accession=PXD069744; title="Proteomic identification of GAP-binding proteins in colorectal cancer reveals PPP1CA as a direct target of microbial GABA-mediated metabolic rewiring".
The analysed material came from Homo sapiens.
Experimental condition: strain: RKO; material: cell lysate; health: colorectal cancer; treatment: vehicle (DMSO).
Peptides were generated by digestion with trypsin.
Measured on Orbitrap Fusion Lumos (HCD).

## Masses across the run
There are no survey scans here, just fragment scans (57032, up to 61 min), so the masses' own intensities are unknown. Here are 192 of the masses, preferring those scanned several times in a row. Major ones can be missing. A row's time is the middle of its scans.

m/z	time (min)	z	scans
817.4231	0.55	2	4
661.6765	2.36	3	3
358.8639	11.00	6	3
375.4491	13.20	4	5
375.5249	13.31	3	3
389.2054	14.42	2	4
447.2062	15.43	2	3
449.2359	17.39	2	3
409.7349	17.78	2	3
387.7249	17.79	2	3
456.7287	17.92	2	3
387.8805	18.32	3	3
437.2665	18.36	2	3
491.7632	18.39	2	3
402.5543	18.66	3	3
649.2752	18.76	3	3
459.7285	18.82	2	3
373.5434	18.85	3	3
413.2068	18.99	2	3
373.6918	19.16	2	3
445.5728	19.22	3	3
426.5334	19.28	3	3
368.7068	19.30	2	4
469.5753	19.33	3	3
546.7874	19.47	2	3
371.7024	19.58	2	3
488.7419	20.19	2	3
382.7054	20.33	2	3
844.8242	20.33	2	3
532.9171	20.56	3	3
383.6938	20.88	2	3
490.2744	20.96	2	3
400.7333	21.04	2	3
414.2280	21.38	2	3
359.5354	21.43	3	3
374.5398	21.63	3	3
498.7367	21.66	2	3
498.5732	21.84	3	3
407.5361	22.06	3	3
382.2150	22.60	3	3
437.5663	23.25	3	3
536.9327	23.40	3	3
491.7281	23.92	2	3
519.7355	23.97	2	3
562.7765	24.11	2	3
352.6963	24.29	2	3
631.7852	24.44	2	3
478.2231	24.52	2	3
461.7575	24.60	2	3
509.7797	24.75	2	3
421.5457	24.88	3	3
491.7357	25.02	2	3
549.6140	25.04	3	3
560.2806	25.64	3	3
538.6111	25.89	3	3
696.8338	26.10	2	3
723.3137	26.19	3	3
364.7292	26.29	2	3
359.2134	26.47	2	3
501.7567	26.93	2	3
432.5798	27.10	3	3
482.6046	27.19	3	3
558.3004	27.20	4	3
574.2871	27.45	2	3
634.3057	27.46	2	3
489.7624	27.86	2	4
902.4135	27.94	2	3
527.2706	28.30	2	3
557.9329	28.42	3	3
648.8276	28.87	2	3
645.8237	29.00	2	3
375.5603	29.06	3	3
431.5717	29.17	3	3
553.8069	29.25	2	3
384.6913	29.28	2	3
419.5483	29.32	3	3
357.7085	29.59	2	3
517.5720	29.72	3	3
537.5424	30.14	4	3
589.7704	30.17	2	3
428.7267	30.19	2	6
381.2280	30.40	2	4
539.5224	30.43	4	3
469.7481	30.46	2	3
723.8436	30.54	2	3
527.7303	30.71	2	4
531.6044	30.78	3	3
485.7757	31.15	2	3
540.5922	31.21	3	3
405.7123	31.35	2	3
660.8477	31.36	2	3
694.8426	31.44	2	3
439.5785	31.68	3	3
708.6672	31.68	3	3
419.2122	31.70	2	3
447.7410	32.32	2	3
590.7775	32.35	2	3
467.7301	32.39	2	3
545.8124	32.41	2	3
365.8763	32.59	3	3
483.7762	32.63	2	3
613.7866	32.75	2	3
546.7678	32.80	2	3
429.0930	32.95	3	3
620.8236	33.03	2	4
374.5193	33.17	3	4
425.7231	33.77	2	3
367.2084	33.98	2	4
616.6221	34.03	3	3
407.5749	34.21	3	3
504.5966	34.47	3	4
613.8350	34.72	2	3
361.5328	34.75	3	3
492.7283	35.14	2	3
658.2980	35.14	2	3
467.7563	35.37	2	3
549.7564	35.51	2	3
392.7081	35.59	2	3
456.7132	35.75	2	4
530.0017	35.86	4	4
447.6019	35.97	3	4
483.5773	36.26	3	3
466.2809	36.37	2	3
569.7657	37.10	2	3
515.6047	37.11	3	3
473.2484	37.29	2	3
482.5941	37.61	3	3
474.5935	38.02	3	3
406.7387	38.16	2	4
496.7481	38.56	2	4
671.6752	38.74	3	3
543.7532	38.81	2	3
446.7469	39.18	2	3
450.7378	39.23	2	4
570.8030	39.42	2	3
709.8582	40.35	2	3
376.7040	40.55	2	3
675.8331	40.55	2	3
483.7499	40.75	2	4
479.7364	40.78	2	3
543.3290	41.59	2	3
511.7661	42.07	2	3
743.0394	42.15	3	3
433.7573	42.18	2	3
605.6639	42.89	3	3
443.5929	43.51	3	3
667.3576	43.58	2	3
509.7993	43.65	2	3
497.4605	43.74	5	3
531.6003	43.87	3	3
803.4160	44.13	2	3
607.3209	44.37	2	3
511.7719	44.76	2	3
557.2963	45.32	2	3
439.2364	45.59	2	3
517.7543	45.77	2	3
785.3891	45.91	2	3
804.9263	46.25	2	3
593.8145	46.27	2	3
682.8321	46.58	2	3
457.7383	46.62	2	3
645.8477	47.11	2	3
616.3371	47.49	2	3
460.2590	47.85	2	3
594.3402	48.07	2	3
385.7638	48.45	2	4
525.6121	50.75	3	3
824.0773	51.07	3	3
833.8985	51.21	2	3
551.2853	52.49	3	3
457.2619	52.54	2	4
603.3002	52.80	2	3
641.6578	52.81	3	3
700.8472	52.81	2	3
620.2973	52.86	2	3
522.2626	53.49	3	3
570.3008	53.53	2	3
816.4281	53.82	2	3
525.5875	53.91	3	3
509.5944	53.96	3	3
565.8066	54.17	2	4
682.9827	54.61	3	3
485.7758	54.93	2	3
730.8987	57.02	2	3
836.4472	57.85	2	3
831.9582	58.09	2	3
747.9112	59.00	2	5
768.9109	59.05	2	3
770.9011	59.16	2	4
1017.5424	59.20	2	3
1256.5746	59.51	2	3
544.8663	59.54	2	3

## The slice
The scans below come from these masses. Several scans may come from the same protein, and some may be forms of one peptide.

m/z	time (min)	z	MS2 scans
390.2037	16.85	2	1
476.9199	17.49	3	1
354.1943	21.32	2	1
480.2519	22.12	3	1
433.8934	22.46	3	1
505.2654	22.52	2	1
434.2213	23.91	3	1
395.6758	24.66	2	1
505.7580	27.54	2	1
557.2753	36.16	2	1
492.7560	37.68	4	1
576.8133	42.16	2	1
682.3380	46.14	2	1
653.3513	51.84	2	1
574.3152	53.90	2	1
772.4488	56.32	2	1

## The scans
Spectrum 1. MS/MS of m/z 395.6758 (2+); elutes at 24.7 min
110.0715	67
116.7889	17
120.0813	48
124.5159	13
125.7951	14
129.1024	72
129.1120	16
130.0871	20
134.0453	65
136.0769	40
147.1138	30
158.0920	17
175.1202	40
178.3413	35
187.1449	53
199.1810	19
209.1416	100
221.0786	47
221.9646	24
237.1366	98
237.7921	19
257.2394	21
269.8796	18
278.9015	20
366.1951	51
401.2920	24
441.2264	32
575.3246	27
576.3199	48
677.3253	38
Hits:
* HVFGESD 0.90
Ions assigned:
  209.1416 a2
  237.1366 b2
  110.0715 immonium H
  134.0453 y1
  366.1951 b3-H2O
  120.0813 immonium F
  221.0786 y2
  441.2264 b4

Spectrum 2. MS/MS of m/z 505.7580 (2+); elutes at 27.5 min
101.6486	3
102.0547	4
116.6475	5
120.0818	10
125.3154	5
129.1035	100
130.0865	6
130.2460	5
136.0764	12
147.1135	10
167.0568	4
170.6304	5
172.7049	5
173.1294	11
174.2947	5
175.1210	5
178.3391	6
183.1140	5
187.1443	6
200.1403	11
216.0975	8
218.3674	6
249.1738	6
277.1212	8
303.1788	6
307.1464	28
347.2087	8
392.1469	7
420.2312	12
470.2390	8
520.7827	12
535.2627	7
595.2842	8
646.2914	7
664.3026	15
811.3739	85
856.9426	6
Hits:
* AKFEN(deam)LC(cam)K 0.99
Ions assigned:
  129.1035 y1-H2O
  811.3739 y6
  307.1464 y2
  664.3026 y5
  420.2312 y3
  200.1403 b2
  147.1135 y1
  120.0818 immonium F
  347.2087 b3
  470.2390 y7^2
  277.1212 FE internal
  392.1469 FEN(deam) internal
  535.2627 y4
  646.2914 y5-H2O
  130.0865 y1-NH3
  183.1140 b2-NH3
  102.0547 immonium E

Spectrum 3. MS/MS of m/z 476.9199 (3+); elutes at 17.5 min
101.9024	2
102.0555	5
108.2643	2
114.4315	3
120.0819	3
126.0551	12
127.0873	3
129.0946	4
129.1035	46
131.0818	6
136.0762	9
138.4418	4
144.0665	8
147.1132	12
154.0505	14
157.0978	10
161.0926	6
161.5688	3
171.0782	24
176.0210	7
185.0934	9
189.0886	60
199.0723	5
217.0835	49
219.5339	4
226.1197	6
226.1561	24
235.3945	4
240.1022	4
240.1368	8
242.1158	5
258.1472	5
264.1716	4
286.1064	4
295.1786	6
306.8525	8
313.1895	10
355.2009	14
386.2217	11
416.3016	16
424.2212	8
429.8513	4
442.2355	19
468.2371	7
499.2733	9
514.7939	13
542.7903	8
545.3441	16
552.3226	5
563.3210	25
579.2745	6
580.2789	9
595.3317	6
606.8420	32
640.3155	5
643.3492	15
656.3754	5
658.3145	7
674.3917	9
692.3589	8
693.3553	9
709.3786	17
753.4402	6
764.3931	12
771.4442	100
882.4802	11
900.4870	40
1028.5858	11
Hits:
* SESPKEPEQ(deam)LRK 0.99
Ions assigned:
  771.4442 y6
  189.0886 a2
  217.0835 b2
  129.1035 y1-H2O
  900.4870 y7
  606.8420 y10^2
  563.3210 y9^2
  226.1561 PK internal
  442.2355 y7-NH3^2
  545.3441 y4
  416.3016 y3
  355.2009 PKE internal
  514.7939 y8^2
  147.1132 y1
  386.2217 y6^2
  1028.5858 y8
  882.4802 y7-H2O
  157.0978 SP-CO internal
  313.1895 SPK internal
  185.0934 SP internal
  674.3917 y5
  240.1368 KE-H2O internal
  658.3145 b6
  295.1786 SPK-H2O internal
  753.4402 y6-H2O
  102.0555 immonium E
  656.3754 y5-H2O
  199.0723 b2-H2O
  258.1472 KE internal
  286.1064 b3-H2O

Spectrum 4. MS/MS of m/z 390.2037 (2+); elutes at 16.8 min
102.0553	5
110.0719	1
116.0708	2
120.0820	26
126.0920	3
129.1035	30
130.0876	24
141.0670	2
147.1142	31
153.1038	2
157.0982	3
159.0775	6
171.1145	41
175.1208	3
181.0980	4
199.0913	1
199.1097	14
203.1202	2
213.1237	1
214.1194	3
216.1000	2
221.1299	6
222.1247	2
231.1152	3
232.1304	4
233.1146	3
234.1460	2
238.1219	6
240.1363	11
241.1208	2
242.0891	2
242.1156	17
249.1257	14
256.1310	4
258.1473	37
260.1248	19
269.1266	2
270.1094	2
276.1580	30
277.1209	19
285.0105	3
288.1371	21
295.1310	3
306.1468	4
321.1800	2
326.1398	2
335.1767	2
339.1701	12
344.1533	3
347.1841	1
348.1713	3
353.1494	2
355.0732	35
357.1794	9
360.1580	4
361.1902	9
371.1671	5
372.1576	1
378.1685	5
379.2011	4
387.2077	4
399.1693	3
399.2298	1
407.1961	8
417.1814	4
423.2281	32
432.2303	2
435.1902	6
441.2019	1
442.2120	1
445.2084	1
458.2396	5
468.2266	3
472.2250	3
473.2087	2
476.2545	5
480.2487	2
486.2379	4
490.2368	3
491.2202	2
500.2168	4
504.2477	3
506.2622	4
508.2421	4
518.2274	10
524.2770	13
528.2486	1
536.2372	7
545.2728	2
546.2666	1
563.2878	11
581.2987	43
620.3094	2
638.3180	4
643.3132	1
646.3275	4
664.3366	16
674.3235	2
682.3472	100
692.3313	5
Hits:
* PTGTFEK 0.99
Ions assigned:
  682.3472 y6
  581.2987 y5
  171.1145 a2
  258.1473 y2-H2O
  423.2281 y3
  147.1142 y1
  276.1580 y2
  129.1035 y1-H2O
  120.0820 immonium F
  130.0876 y1-NH3
  288.1371 GTF-H2O internal
  277.1209 FE internal
  260.1248 TGT internal
  242.1156 TGT-H2O internal
  664.3366 y6-H2O
  199.1097 b2
  249.1257 TF internal
  524.2770 y4
  339.1701 b4-H2O
  563.2878 y5-H2O
  357.1794 b4
  407.1961 TGTF internal
  238.1219 b3-H2O
  435.1902 GTFE internal
  159.0775 TG internal
  221.1299 TF-CO internal
  476.2545 a5
  102.0553 immonium E
  378.1685 TFE internal
  181.0980 b2-H2O
  506.2622 y4-H2O
  486.2379 b5-H2O
  306.1468 GTF internal
  256.1310 b3
  360.1580 TFE-H2O internal
  231.1152 TF-H2O internal
  504.2477 b5
  141.0670 TG-H2O internal

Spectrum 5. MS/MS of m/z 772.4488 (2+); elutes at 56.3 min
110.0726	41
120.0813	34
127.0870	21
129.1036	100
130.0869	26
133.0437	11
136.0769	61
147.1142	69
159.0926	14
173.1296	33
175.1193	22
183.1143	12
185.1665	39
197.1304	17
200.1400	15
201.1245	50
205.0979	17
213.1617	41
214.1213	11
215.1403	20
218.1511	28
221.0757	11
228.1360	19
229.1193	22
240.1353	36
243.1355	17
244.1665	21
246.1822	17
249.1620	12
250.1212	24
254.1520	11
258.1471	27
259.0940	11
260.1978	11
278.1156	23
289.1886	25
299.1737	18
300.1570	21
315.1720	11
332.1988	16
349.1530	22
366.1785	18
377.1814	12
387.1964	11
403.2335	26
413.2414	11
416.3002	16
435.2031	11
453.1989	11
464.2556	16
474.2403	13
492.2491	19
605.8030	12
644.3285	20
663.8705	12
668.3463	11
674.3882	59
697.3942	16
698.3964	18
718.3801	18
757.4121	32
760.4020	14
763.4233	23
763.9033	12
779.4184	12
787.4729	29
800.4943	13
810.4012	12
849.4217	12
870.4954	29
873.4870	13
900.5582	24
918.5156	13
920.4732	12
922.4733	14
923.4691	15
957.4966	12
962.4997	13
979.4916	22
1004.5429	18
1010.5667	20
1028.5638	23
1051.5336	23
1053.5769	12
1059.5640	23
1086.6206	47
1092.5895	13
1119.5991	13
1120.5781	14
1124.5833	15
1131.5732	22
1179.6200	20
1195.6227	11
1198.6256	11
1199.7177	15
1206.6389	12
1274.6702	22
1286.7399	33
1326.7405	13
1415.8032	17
Hits:
* KQ(deam)SLGELIGTLNAAK 0.99
Ions assigned:
  129.1036 y1-H2O
  147.1142 y1
  674.3882 y7
  201.1245 y2-NH3
  1086.6206 y11
  240.1353 b2-H2O
  1286.7399 y13
  757.4121 b7
  870.4954 b8
  787.4729 y8
  218.1511 y2
  258.1471 b2
  130.0869 y1-NH3
  403.2335 y4
  289.1886 y3
  900.5582 y9
  1028.5638 b10
  300.1570 LGE internal
  1010.5667 b10-H2O
  644.3285 b6
  299.1737 LNA internal
  200.1400 y2-H2O
  1199.7177 y12
  1326.7405 b13
  663.8705 b13^2
  413.2414 LGEL internal

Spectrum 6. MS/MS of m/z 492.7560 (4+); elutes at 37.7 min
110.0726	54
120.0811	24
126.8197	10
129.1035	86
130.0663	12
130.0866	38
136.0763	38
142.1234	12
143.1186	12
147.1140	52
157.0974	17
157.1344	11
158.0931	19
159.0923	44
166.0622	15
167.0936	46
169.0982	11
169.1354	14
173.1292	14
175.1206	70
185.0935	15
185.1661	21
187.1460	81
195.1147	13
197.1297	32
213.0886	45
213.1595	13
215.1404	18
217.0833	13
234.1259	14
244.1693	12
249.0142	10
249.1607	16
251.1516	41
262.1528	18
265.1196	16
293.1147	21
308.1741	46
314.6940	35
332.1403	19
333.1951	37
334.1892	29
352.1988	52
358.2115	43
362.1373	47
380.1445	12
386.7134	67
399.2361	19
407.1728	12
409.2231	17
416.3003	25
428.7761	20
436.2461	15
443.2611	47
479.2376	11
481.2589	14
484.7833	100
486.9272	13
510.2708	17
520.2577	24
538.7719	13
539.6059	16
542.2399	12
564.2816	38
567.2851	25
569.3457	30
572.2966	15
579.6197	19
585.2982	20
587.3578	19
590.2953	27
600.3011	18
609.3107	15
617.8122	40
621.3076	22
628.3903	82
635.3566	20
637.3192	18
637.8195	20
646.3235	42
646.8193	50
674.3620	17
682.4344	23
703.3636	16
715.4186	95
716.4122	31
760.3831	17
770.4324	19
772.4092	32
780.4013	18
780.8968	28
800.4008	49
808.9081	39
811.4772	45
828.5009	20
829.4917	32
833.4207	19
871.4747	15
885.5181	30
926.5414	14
Hits:
* TLHPDLGTD(cam)KDKEQWK 0.55
* TLHPDLGTDK(cam)DKEQWK 0.10
* something else 0.35
Same sequence; the site is what is uncertain.
Ions assigned, taking the likeliest candidate:
  129.1035 y1-H2O
  187.1460 a2
  110.0726 immonium H
  147.1140 y1
  352.1988 b3
  646.8193 y10^2 isotope
  800.4008 y13-NH3^2
  159.0923 immonium W
  646.3235 y10^2
  617.8122 y9^2
  808.9081 y13^2
  130.0866 y1-NH3
  564.2816 b5
  333.1951 y2
  197.1297 b2-H2O
  334.1892 b3-H2O
  590.2953 y4
  567.2851 y8^2
  585.2982 y14^3
  637.8195 y10-H2O^2 isotope
  833.4207 y6
  637.3192 y10-H2O^2
  215.1404 b2
  409.2231 b8-H2O^2
  760.3831 y12^2
  539.6059 y13^3
  481.2589 y7^2

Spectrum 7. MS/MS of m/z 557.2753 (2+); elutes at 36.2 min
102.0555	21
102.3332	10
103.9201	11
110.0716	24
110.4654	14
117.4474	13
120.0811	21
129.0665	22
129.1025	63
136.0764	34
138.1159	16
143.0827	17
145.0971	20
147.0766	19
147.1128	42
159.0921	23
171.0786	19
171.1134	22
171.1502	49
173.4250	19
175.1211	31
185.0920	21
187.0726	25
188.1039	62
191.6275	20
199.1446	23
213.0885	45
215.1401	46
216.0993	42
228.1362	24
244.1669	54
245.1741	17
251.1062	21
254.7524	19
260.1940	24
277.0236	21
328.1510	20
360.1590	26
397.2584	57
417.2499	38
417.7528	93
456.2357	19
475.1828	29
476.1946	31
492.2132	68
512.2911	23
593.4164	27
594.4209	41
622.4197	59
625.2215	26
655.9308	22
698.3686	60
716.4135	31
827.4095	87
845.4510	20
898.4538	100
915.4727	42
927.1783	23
Hits:
* NTAEWDHLK 0.99
Ions assigned:
  898.4538 y7
  827.4095 y6
  129.1025 y1-H2O
  188.1039 a2
  698.3686 y5
  397.2584 y3
  147.1128 y1
  216.0993 b2
  110.0716 immonium H
  260.1940 y2
  512.2911 y4
  159.0921 immonium W
  102.0555 immonium E

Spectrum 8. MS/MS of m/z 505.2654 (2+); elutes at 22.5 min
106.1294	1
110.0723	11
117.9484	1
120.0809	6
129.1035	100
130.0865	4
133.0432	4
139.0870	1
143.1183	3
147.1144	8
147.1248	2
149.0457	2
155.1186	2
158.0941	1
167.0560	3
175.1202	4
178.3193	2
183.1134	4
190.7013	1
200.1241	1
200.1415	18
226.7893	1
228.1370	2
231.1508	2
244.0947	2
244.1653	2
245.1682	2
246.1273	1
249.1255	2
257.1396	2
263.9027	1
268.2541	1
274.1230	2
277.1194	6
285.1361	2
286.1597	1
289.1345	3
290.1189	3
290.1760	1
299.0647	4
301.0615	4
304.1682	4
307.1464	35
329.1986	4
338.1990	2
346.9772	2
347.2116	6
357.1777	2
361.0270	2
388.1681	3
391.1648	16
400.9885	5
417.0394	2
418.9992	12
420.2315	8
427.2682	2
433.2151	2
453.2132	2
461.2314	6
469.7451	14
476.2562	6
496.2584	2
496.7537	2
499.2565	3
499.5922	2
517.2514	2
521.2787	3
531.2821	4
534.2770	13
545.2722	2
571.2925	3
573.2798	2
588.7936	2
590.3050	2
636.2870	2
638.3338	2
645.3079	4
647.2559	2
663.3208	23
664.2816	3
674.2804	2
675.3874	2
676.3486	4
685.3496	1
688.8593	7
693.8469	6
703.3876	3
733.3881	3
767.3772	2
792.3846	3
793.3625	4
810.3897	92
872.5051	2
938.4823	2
Relative to scan 2, the neutral mass is about 0.99 Da lighter. Shared peaks include scan 2's b2, b3, y1, y2 and y3. Moved by the same mass, divided by the ion's charge: scan 2's y4 to 534.2770, y5 to 663.3208, y6 to 810.3897, y7^2 to 469.7451.
Hits:
* AKFENLC(cam)K 0.99
Ions assigned:
  129.1035 y1-H2O
  810.3897 y6
  307.1464 y2
  663.3208 y5
  200.1415 b2
  391.1648 FEN internal
  469.7451 y7^2
  534.2770 y4
  420.2315 y3
  147.1144 y1
  476.2562 b4
  347.2116 b3
  461.2314 y7-NH3^2
  120.0809 immonium F
  277.1194 FE internal
  130.0865 y1-NH3
  645.3079 y5-H2O
  133.0432 immonium C(cam)
  183.1134 b2-NH3
  329.1986 b3-H2O
  793.3625 y6-NH3
  289.1345 y2-H2O
  290.1189 y2-NH3
  388.1681 NLC(cam) internal
  792.3846 y6-H2O
  703.3876 b6
  249.1255 FE-CO internal
  228.1370 NL internal
  938.4823 y7
  496.7537 p-NH3^2
  517.2514 y4-NH3
  274.1230 LC(cam) internal
  244.0947 EN internal
  590.3050 b5
  496.2584 p-H2O^2
  675.3874 a6
  357.1777 ENL internal
  246.1273 LC(cam)-CO internal

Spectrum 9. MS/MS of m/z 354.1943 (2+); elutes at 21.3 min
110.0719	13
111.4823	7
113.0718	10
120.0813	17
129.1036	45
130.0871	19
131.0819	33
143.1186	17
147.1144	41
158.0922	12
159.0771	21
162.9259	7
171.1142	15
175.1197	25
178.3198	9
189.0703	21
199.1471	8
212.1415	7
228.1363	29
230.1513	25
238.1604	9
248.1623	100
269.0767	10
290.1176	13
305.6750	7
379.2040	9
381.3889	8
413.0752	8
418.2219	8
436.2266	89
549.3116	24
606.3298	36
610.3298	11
Hits:
* TGIGMTK 0.99
Ions assigned:
  248.1623 y2
  436.2266 y4
  129.1036 y1-H2O
  147.1144 y1
  606.3298 y6
  131.0819 a2
  228.1363 GIG internal
  230.1513 y2-H2O
  549.3116 y5
  189.0703 GM internal
  159.0771 b2
  130.0871 y1-NH3
  143.1186 GI-CO internal
  171.1142 GI internal
  290.1176 GMT internal
  379.2040 y3

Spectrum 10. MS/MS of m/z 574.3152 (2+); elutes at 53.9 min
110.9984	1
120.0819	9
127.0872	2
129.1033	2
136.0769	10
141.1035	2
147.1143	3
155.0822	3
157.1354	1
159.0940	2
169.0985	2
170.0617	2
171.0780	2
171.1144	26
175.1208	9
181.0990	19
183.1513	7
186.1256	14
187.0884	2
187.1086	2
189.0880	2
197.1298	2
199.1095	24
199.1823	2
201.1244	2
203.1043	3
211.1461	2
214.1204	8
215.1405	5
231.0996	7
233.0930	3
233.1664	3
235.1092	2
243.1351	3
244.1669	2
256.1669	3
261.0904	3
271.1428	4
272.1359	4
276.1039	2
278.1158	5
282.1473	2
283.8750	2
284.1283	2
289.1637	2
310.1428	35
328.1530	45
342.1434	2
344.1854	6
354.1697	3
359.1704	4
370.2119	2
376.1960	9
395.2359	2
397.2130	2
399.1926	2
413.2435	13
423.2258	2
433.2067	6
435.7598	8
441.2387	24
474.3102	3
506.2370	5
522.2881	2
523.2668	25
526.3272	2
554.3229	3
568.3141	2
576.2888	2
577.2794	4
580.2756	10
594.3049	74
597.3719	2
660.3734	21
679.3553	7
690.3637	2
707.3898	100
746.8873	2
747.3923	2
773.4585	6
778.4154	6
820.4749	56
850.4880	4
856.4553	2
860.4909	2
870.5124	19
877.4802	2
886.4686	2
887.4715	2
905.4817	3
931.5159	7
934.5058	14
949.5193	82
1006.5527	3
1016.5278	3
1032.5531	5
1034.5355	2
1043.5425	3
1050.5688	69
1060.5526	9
Hits:
* PTEIIAFSNR 0.99
Ions assigned:
  707.3898 y6
  949.5193 y8
  594.3049 y5
  1050.5688 y9
  820.4749 y7
  328.1530 b3
  310.1428 b3-H2O
  171.1144 a2
  523.2668 y4
  441.2387 b4
  199.1095 b2
  181.0990 b2-H2O
  413.2435 a4
  175.1208 y1
  120.0819 immonium F
  376.1960 y3
  931.5159 y8-H2O
  231.0996 TE internal
  344.1854 TEI internal
  215.1405 EI-CO internal
  506.2370 y4-NH3
  1032.5531 y9-H2O
  359.1704 y3-NH3
  577.2794 y5-NH3
  272.1359 y2-NH3
  243.1351 EI internal
  554.3229 b5
  203.1043 TE-CO internal
  289.1637 y2
  690.3637 y6-NH3
  526.3272 a5
  235.1092 FS internal
  423.2258 b4-H2O
  576.2888 y5-H2O

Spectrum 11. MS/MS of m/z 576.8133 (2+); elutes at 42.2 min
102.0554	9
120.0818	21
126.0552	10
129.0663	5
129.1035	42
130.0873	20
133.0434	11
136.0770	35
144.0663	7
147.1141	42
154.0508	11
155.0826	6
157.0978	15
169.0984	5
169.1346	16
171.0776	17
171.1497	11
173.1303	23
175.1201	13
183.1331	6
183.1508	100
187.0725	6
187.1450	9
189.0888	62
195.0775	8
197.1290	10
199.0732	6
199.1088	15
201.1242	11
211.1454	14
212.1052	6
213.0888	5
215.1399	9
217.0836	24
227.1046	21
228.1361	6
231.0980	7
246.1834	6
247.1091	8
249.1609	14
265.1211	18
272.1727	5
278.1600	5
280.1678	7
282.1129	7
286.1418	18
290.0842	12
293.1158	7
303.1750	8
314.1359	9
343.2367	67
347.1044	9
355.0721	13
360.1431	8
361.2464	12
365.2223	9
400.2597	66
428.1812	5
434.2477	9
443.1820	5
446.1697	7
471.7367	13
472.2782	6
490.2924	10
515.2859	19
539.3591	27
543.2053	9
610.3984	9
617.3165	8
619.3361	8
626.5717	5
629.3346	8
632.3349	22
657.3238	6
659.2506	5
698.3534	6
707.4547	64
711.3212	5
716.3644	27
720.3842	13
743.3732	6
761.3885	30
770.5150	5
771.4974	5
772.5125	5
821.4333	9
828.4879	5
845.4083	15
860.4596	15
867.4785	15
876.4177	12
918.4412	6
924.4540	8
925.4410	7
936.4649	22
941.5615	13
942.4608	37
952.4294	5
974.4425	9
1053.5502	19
Hits:
* VGEC(cam)PAPVPVK 0.99
Ions assigned:
  343.2367 y3
  707.4547 y7
  129.1035 a2
  147.1141 y1
  539.3591 y5
  130.0873 y1-NH3
  1053.5502 y10
  286.1418 b3
  867.4785 y8
  157.0978 b2
  133.0434 immonium C(cam)
  347.1044 GEC(cam) internal
  102.0554 immonium E
  610.3984 y6
  434.2477 y8^2
  365.2223 PAPV internal
  446.1697 b4
  246.1834 y2
  711.3212 b7

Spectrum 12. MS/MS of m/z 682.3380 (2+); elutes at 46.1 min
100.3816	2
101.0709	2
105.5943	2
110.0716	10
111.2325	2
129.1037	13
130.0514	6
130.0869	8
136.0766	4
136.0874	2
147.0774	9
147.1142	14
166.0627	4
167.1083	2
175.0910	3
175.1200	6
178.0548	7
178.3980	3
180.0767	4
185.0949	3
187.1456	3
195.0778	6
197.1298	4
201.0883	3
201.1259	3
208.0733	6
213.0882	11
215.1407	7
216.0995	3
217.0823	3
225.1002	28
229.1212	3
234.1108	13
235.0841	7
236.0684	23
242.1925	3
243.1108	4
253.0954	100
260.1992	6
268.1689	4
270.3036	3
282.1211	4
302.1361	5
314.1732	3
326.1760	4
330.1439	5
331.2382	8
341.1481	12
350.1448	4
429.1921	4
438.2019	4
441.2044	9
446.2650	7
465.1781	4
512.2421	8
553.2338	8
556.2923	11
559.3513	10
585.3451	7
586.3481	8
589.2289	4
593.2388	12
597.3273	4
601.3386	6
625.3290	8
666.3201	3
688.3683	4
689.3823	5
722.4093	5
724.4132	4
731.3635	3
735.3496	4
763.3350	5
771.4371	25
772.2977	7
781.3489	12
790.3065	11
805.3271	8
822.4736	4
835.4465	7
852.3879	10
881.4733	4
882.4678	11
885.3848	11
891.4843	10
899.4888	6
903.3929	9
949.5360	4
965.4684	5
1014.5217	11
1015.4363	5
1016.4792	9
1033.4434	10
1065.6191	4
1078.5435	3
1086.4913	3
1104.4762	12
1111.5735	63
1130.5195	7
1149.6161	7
Hits:
* DHPDQPDLDAIK 0.99
Ions assigned:
  253.0954 b2
  1111.5735 y10
  225.1002 a2
  771.4371 y7
  147.1142 y1
  129.1037 y1-H2O
  341.1481 PDQ internal
  593.2388 b5
  1104.4762 b10
  882.4678 y8-NH3
  213.0882 PD internal
  1014.5217 y9
  556.2923 y10^2
  110.0716 immonium H
  559.3513 y5
  1033.4434 b9
  441.2044 PDLD internal
  331.2382 y3
  512.2421 PDLDA internal
  553.2338 PDQPD internal
  805.3271 b7
  130.0869 y1-NH3
  625.3290 PDLDAI internal
  235.0841 b2-H2O
  446.2650 y4
  899.4888 y8
  260.1992 y2
  1015.4363 b9-H2O
  465.1781 b4
  881.4733 y8-H2O
  350.1448 b3
  438.2019 PDQP internal
  326.1760 PDL internal
  185.0949 PD-CO internal
  229.1212 DL internal
  201.1259 DL-CO internal
  666.3201 PDQPDL internal
  101.0709 immonium Q

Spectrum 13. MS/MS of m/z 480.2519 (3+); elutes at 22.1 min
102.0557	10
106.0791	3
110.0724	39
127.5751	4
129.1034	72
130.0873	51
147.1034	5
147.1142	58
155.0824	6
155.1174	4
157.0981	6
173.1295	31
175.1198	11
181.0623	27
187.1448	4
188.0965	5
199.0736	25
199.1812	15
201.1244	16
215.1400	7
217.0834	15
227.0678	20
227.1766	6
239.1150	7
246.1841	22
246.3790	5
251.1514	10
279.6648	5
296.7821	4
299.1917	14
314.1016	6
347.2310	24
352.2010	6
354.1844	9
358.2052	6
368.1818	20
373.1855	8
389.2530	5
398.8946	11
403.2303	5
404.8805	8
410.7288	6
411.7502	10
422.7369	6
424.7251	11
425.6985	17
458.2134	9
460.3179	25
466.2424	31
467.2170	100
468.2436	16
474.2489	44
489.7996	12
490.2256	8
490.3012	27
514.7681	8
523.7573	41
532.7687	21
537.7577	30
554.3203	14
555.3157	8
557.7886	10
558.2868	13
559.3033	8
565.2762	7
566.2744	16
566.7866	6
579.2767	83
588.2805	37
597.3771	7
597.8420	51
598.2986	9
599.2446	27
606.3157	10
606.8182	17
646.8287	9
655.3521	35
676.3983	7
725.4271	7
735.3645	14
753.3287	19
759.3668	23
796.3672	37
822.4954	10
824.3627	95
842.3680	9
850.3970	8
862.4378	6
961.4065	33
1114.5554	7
Hits:
* EDSQ(deam)RPGAHLTVK 0.99
Ions assigned:
  824.3627 b8-H2O
  129.1034 y1-H2O
  147.1142 y1
  597.8420 y11^2
  130.0873 y1-NH3
  474.2489 p-H2O^3
  110.0724 immonium H
  588.2805 b11-H2O^2
  655.3521 y12^2
  961.4065 b9-H2O
  173.1295 TV-CO internal
  537.7577 b10-H2O^2
  599.2446 b5-H2O
  460.3179 y4
  347.2310 y3
  246.1841 y2
  227.0678 b2-H2O
  753.3287 b7-H2O
  201.1244 TV internal
  217.0834 a2
  299.1917 y5^2
  554.3203 y10^2
  489.7996 y9^2
  398.8946 y11^3
  411.7502 y8^2
  102.0557 a1
  822.4954 y8
  251.1514 HL internal
  646.8287 y12-NH3^2
  842.3680 b8
  373.1855 SQ(deam)R internal
  490.2256 b9^2
  725.4271 y7
  215.1400 LT internal
  597.3771 y5
  314.1016 b3-H2O
  155.0824 PG internal
  352.2010 HLT internal
  403.2303 y8-NH3^2
  187.1448 LT-CO internal

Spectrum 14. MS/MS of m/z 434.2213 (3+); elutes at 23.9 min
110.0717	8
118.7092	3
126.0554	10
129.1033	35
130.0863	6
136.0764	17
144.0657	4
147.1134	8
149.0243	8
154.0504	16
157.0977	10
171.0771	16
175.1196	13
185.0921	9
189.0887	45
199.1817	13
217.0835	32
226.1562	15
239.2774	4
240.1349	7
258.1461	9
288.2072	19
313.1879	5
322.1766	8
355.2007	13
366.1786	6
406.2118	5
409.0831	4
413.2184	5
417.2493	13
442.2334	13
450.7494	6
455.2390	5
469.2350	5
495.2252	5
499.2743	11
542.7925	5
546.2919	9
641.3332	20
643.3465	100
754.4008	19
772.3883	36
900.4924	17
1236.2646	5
Compared with scan 3, the neutral mass is about 128.10 Da lighter. Shared peaks include scan 3's b2. Moved by the same mass, divided by the ion's charge: scan 3's y3 to 288.2072 (y2 here), y4 to 417.2493 (y3 here), y5 to 546.2919 (y4 here), y6 to 643.3465 (y5 here), y6^2 to 322.1766 (y5^2 here).
Hits:
* SESPKEPEQ(deam)LR 0.99
Ions assigned:
  643.3465 y5
  189.0887 a2
  772.3883 y6
  217.0835 b2
  288.2072 y2
  900.4924 y7
  226.1562 PK internal
  355.2007 PKE internal
  442.2334 y7-NH3^2
  417.2493 y3
  175.1196 y1
  499.2743 y8^2
  157.0977 SP-CO internal
  546.2919 y4
  185.0921 SP internal
  258.1461 KE internal
  322.1766 y5^2
  240.1349 KE-H2O internal
  450.7494 y7^2
  542.7925 y9^2
  469.2350 PEQ(deam)L internal
  313.1879 SPK internal

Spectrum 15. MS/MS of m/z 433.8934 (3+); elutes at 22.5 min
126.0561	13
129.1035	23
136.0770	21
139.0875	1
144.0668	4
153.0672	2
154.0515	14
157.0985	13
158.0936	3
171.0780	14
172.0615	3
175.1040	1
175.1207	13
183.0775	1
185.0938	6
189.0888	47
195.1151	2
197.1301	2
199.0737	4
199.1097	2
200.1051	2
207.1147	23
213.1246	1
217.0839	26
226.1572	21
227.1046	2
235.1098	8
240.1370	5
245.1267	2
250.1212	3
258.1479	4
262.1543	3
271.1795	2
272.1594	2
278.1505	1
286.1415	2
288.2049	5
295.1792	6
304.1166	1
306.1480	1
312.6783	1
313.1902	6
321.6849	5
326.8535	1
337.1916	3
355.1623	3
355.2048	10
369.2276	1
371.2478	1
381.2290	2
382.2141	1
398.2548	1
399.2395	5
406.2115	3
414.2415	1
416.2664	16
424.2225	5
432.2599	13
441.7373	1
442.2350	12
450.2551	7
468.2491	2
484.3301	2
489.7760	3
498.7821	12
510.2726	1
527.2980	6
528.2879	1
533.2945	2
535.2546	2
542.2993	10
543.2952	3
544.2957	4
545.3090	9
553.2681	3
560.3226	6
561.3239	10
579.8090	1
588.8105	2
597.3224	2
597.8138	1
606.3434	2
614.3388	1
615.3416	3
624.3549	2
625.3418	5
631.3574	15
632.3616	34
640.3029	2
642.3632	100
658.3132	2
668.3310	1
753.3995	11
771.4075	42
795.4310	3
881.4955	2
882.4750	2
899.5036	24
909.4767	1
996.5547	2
Compared with scan 14, this peptide measures about 0.98 Da lighter. The peaks in common include that scan's b2, y1 and y2. Moved by the same mass, divided by the ion's charge: scan 14's y3 to 416.2664, y4 to 545.3090, y5 to 642.3632, y5^2 to 321.6849, y6 to 771.4075.
Hits:
* SESPKEPEQLR 0.99
Ions assigned:
  642.3632 y5
  189.0888 a2
  771.4075 y6
  217.0839 b2
  899.5036 y7
  226.1572 PK internal
  416.2664 y3
  175.1207 y1
  157.0985 SP-CO internal
  442.2350 ESPK internal
  498.7821 y8^2
  753.3995 y6-H2O
  542.2993 y9^2
  545.3090 y4
  450.2551 y7^2
  185.0938 SP internal
  313.1902 SPK internal
  527.2980 y4-H2O
  295.1792 SPK-H2O internal
  240.1370 KE-H2O internal
  321.6849 y5^2
  288.2049 y2
  625.3418 y5-NH3
  399.2395 y3-NH3
  258.1479 KE internal
  199.0737 b2-H2O
  355.1623 PEQ internal
  158.0936 y1-NH3
  489.7760 y8-H2O^2
  624.3549 y5-H2O
  881.4955 y7-H2O
  227.1046 EP internal
  658.3132 b6
  533.2945 y9-H2O^2
  271.1795 y2-NH3
  640.3029 b6-H2O
  996.5547 y8
  882.4750 y7-NH3
  468.2491 PEQL internal
  199.1097 EP-CO internal
  398.2548 y3-H2O
  304.1166 b3
  597.8138 y10-H2O^2
  528.2879 y4-NH3
  312.6783 y5-H2O^2
  441.7373 y7-NH3^2
Probably co-isolated: AYAQGISR, 2+, precursor 433.23. Ions: b2 235.1098, y2 262.1543, b3 306.1480, y4 432.2599, y5 560.3226, y6 631.3574

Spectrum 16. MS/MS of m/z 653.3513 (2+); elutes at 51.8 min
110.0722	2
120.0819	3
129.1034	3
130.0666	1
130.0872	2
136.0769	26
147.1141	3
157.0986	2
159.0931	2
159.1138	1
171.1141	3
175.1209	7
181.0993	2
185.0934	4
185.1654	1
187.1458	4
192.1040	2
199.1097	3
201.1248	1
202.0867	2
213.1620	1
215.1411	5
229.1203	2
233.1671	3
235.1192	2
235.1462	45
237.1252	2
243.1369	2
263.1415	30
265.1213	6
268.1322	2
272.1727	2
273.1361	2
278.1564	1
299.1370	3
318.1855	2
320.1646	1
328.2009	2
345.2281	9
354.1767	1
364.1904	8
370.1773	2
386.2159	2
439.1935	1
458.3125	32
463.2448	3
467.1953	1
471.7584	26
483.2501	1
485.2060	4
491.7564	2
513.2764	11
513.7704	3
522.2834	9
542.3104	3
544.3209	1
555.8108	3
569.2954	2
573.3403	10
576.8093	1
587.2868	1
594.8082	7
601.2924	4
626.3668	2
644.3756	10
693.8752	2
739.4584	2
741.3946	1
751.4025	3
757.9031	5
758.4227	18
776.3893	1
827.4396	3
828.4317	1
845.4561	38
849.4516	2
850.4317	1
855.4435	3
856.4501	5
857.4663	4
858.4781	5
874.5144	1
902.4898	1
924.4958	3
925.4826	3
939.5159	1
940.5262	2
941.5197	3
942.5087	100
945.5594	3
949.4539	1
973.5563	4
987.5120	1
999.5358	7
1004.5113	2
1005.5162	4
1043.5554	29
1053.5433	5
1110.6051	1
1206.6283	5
Hits:
* VYTPSNADIGLR 0.99
Ions assigned:
  942.5087 y9
  235.1462 a2
  845.4561 y8
  458.3125 y4
  263.1415 b2
  1043.5554 y10
  471.7584 y9^2
  136.0769 immonium Y
  758.4227 y7
  513.2764 y10-H2O^2
  644.3756 y6
  573.3403 y5
  345.2281 y3
  522.2834 y10^2
  364.1904 b3
  175.1209 y1
  594.8082 y11-H2O^2
  265.1213 YT internal
  1206.6283 y11
  185.0934 PS internal
  485.2060 PSNAD internal
  171.1141 IG internal
  925.4826 y9-NH3
  924.4958 y9-H2O
  513.7704 y10-NH3^2
  199.1097 TP internal
  299.1370 PSN internal
  463.2448 y9-NH3^2
  827.4396 y8-H2O
  157.0986 PS-CO internal
  626.3668 y6-H2O
  181.0993 TP-H2O internal
  237.1252 YT-CO internal
  229.1203 DI internal
  328.2009 y3-NH3
  370.1773 PSNA internal
  741.3946 y7-NH3
  201.1248 DI-CO internal
  828.4317 y8-NH3

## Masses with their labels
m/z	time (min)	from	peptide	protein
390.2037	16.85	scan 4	PTGTFEK	DECR1
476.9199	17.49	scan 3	SESPKEPEQ(deam)LRK	HNRNPA1 (or a close relative)
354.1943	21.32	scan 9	TGIGMTK	HSP90AB1 (or a close relative)
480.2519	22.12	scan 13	EDSQ(deam)RPGAHLTVK	HNRNPA1 (or a close relative)
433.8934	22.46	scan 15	SESPKEPEQLR	HNRNPA1 (or a close relative)
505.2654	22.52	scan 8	AKFENLC(cam)K	HSP90AB1 (or a close relative)
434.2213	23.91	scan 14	SESPKEPEQ(deam)LR	HNRNPA1 (or a close relative)
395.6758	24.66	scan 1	HVFGESD	TPI1
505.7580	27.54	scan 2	AKFEN(deam)LC(cam)K	HSP90AB1 (or a close relative)
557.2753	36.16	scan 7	NTAEWDHLK	GANAB
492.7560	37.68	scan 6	TLHPDLGTD(cam)KDKEQWK (uncertain)	LDHA, if the peptide is right
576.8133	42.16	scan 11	VGEC(cam)PAPVPVK	ATP5MF
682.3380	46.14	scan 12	DHPDQPDLDAIK	CELF1
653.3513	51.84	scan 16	VYTPSNADIGLR	PDE12
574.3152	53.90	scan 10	PTEIIAFSNR	PRDX2
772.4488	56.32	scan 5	KQ(deam)SLGELIGTLNAAK	TPI1

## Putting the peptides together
- Scans 1 and 5: 2 peptides of Triosephosphate isomerase (TPI1, P60174). These scans cover residues 19-33 and 101-107 of its 249 residues.
- Scans 2, 8 and 9: 2 peptides of Heat shock protein HSP 90-beta (HSP90AB1, P08238). These scans cover residues 89-95 and 558-565 of its 724 residues. Each could also come from a close relative.
- Scans 3, 13, 14 and 15: 3 peptides of Heterogeneous nuclear ribonucleoprotein A1 (HNRNPA1, P09651). These scans cover residues 4-15 and 93-105 of its 372 residues. Each could also come from a close relative.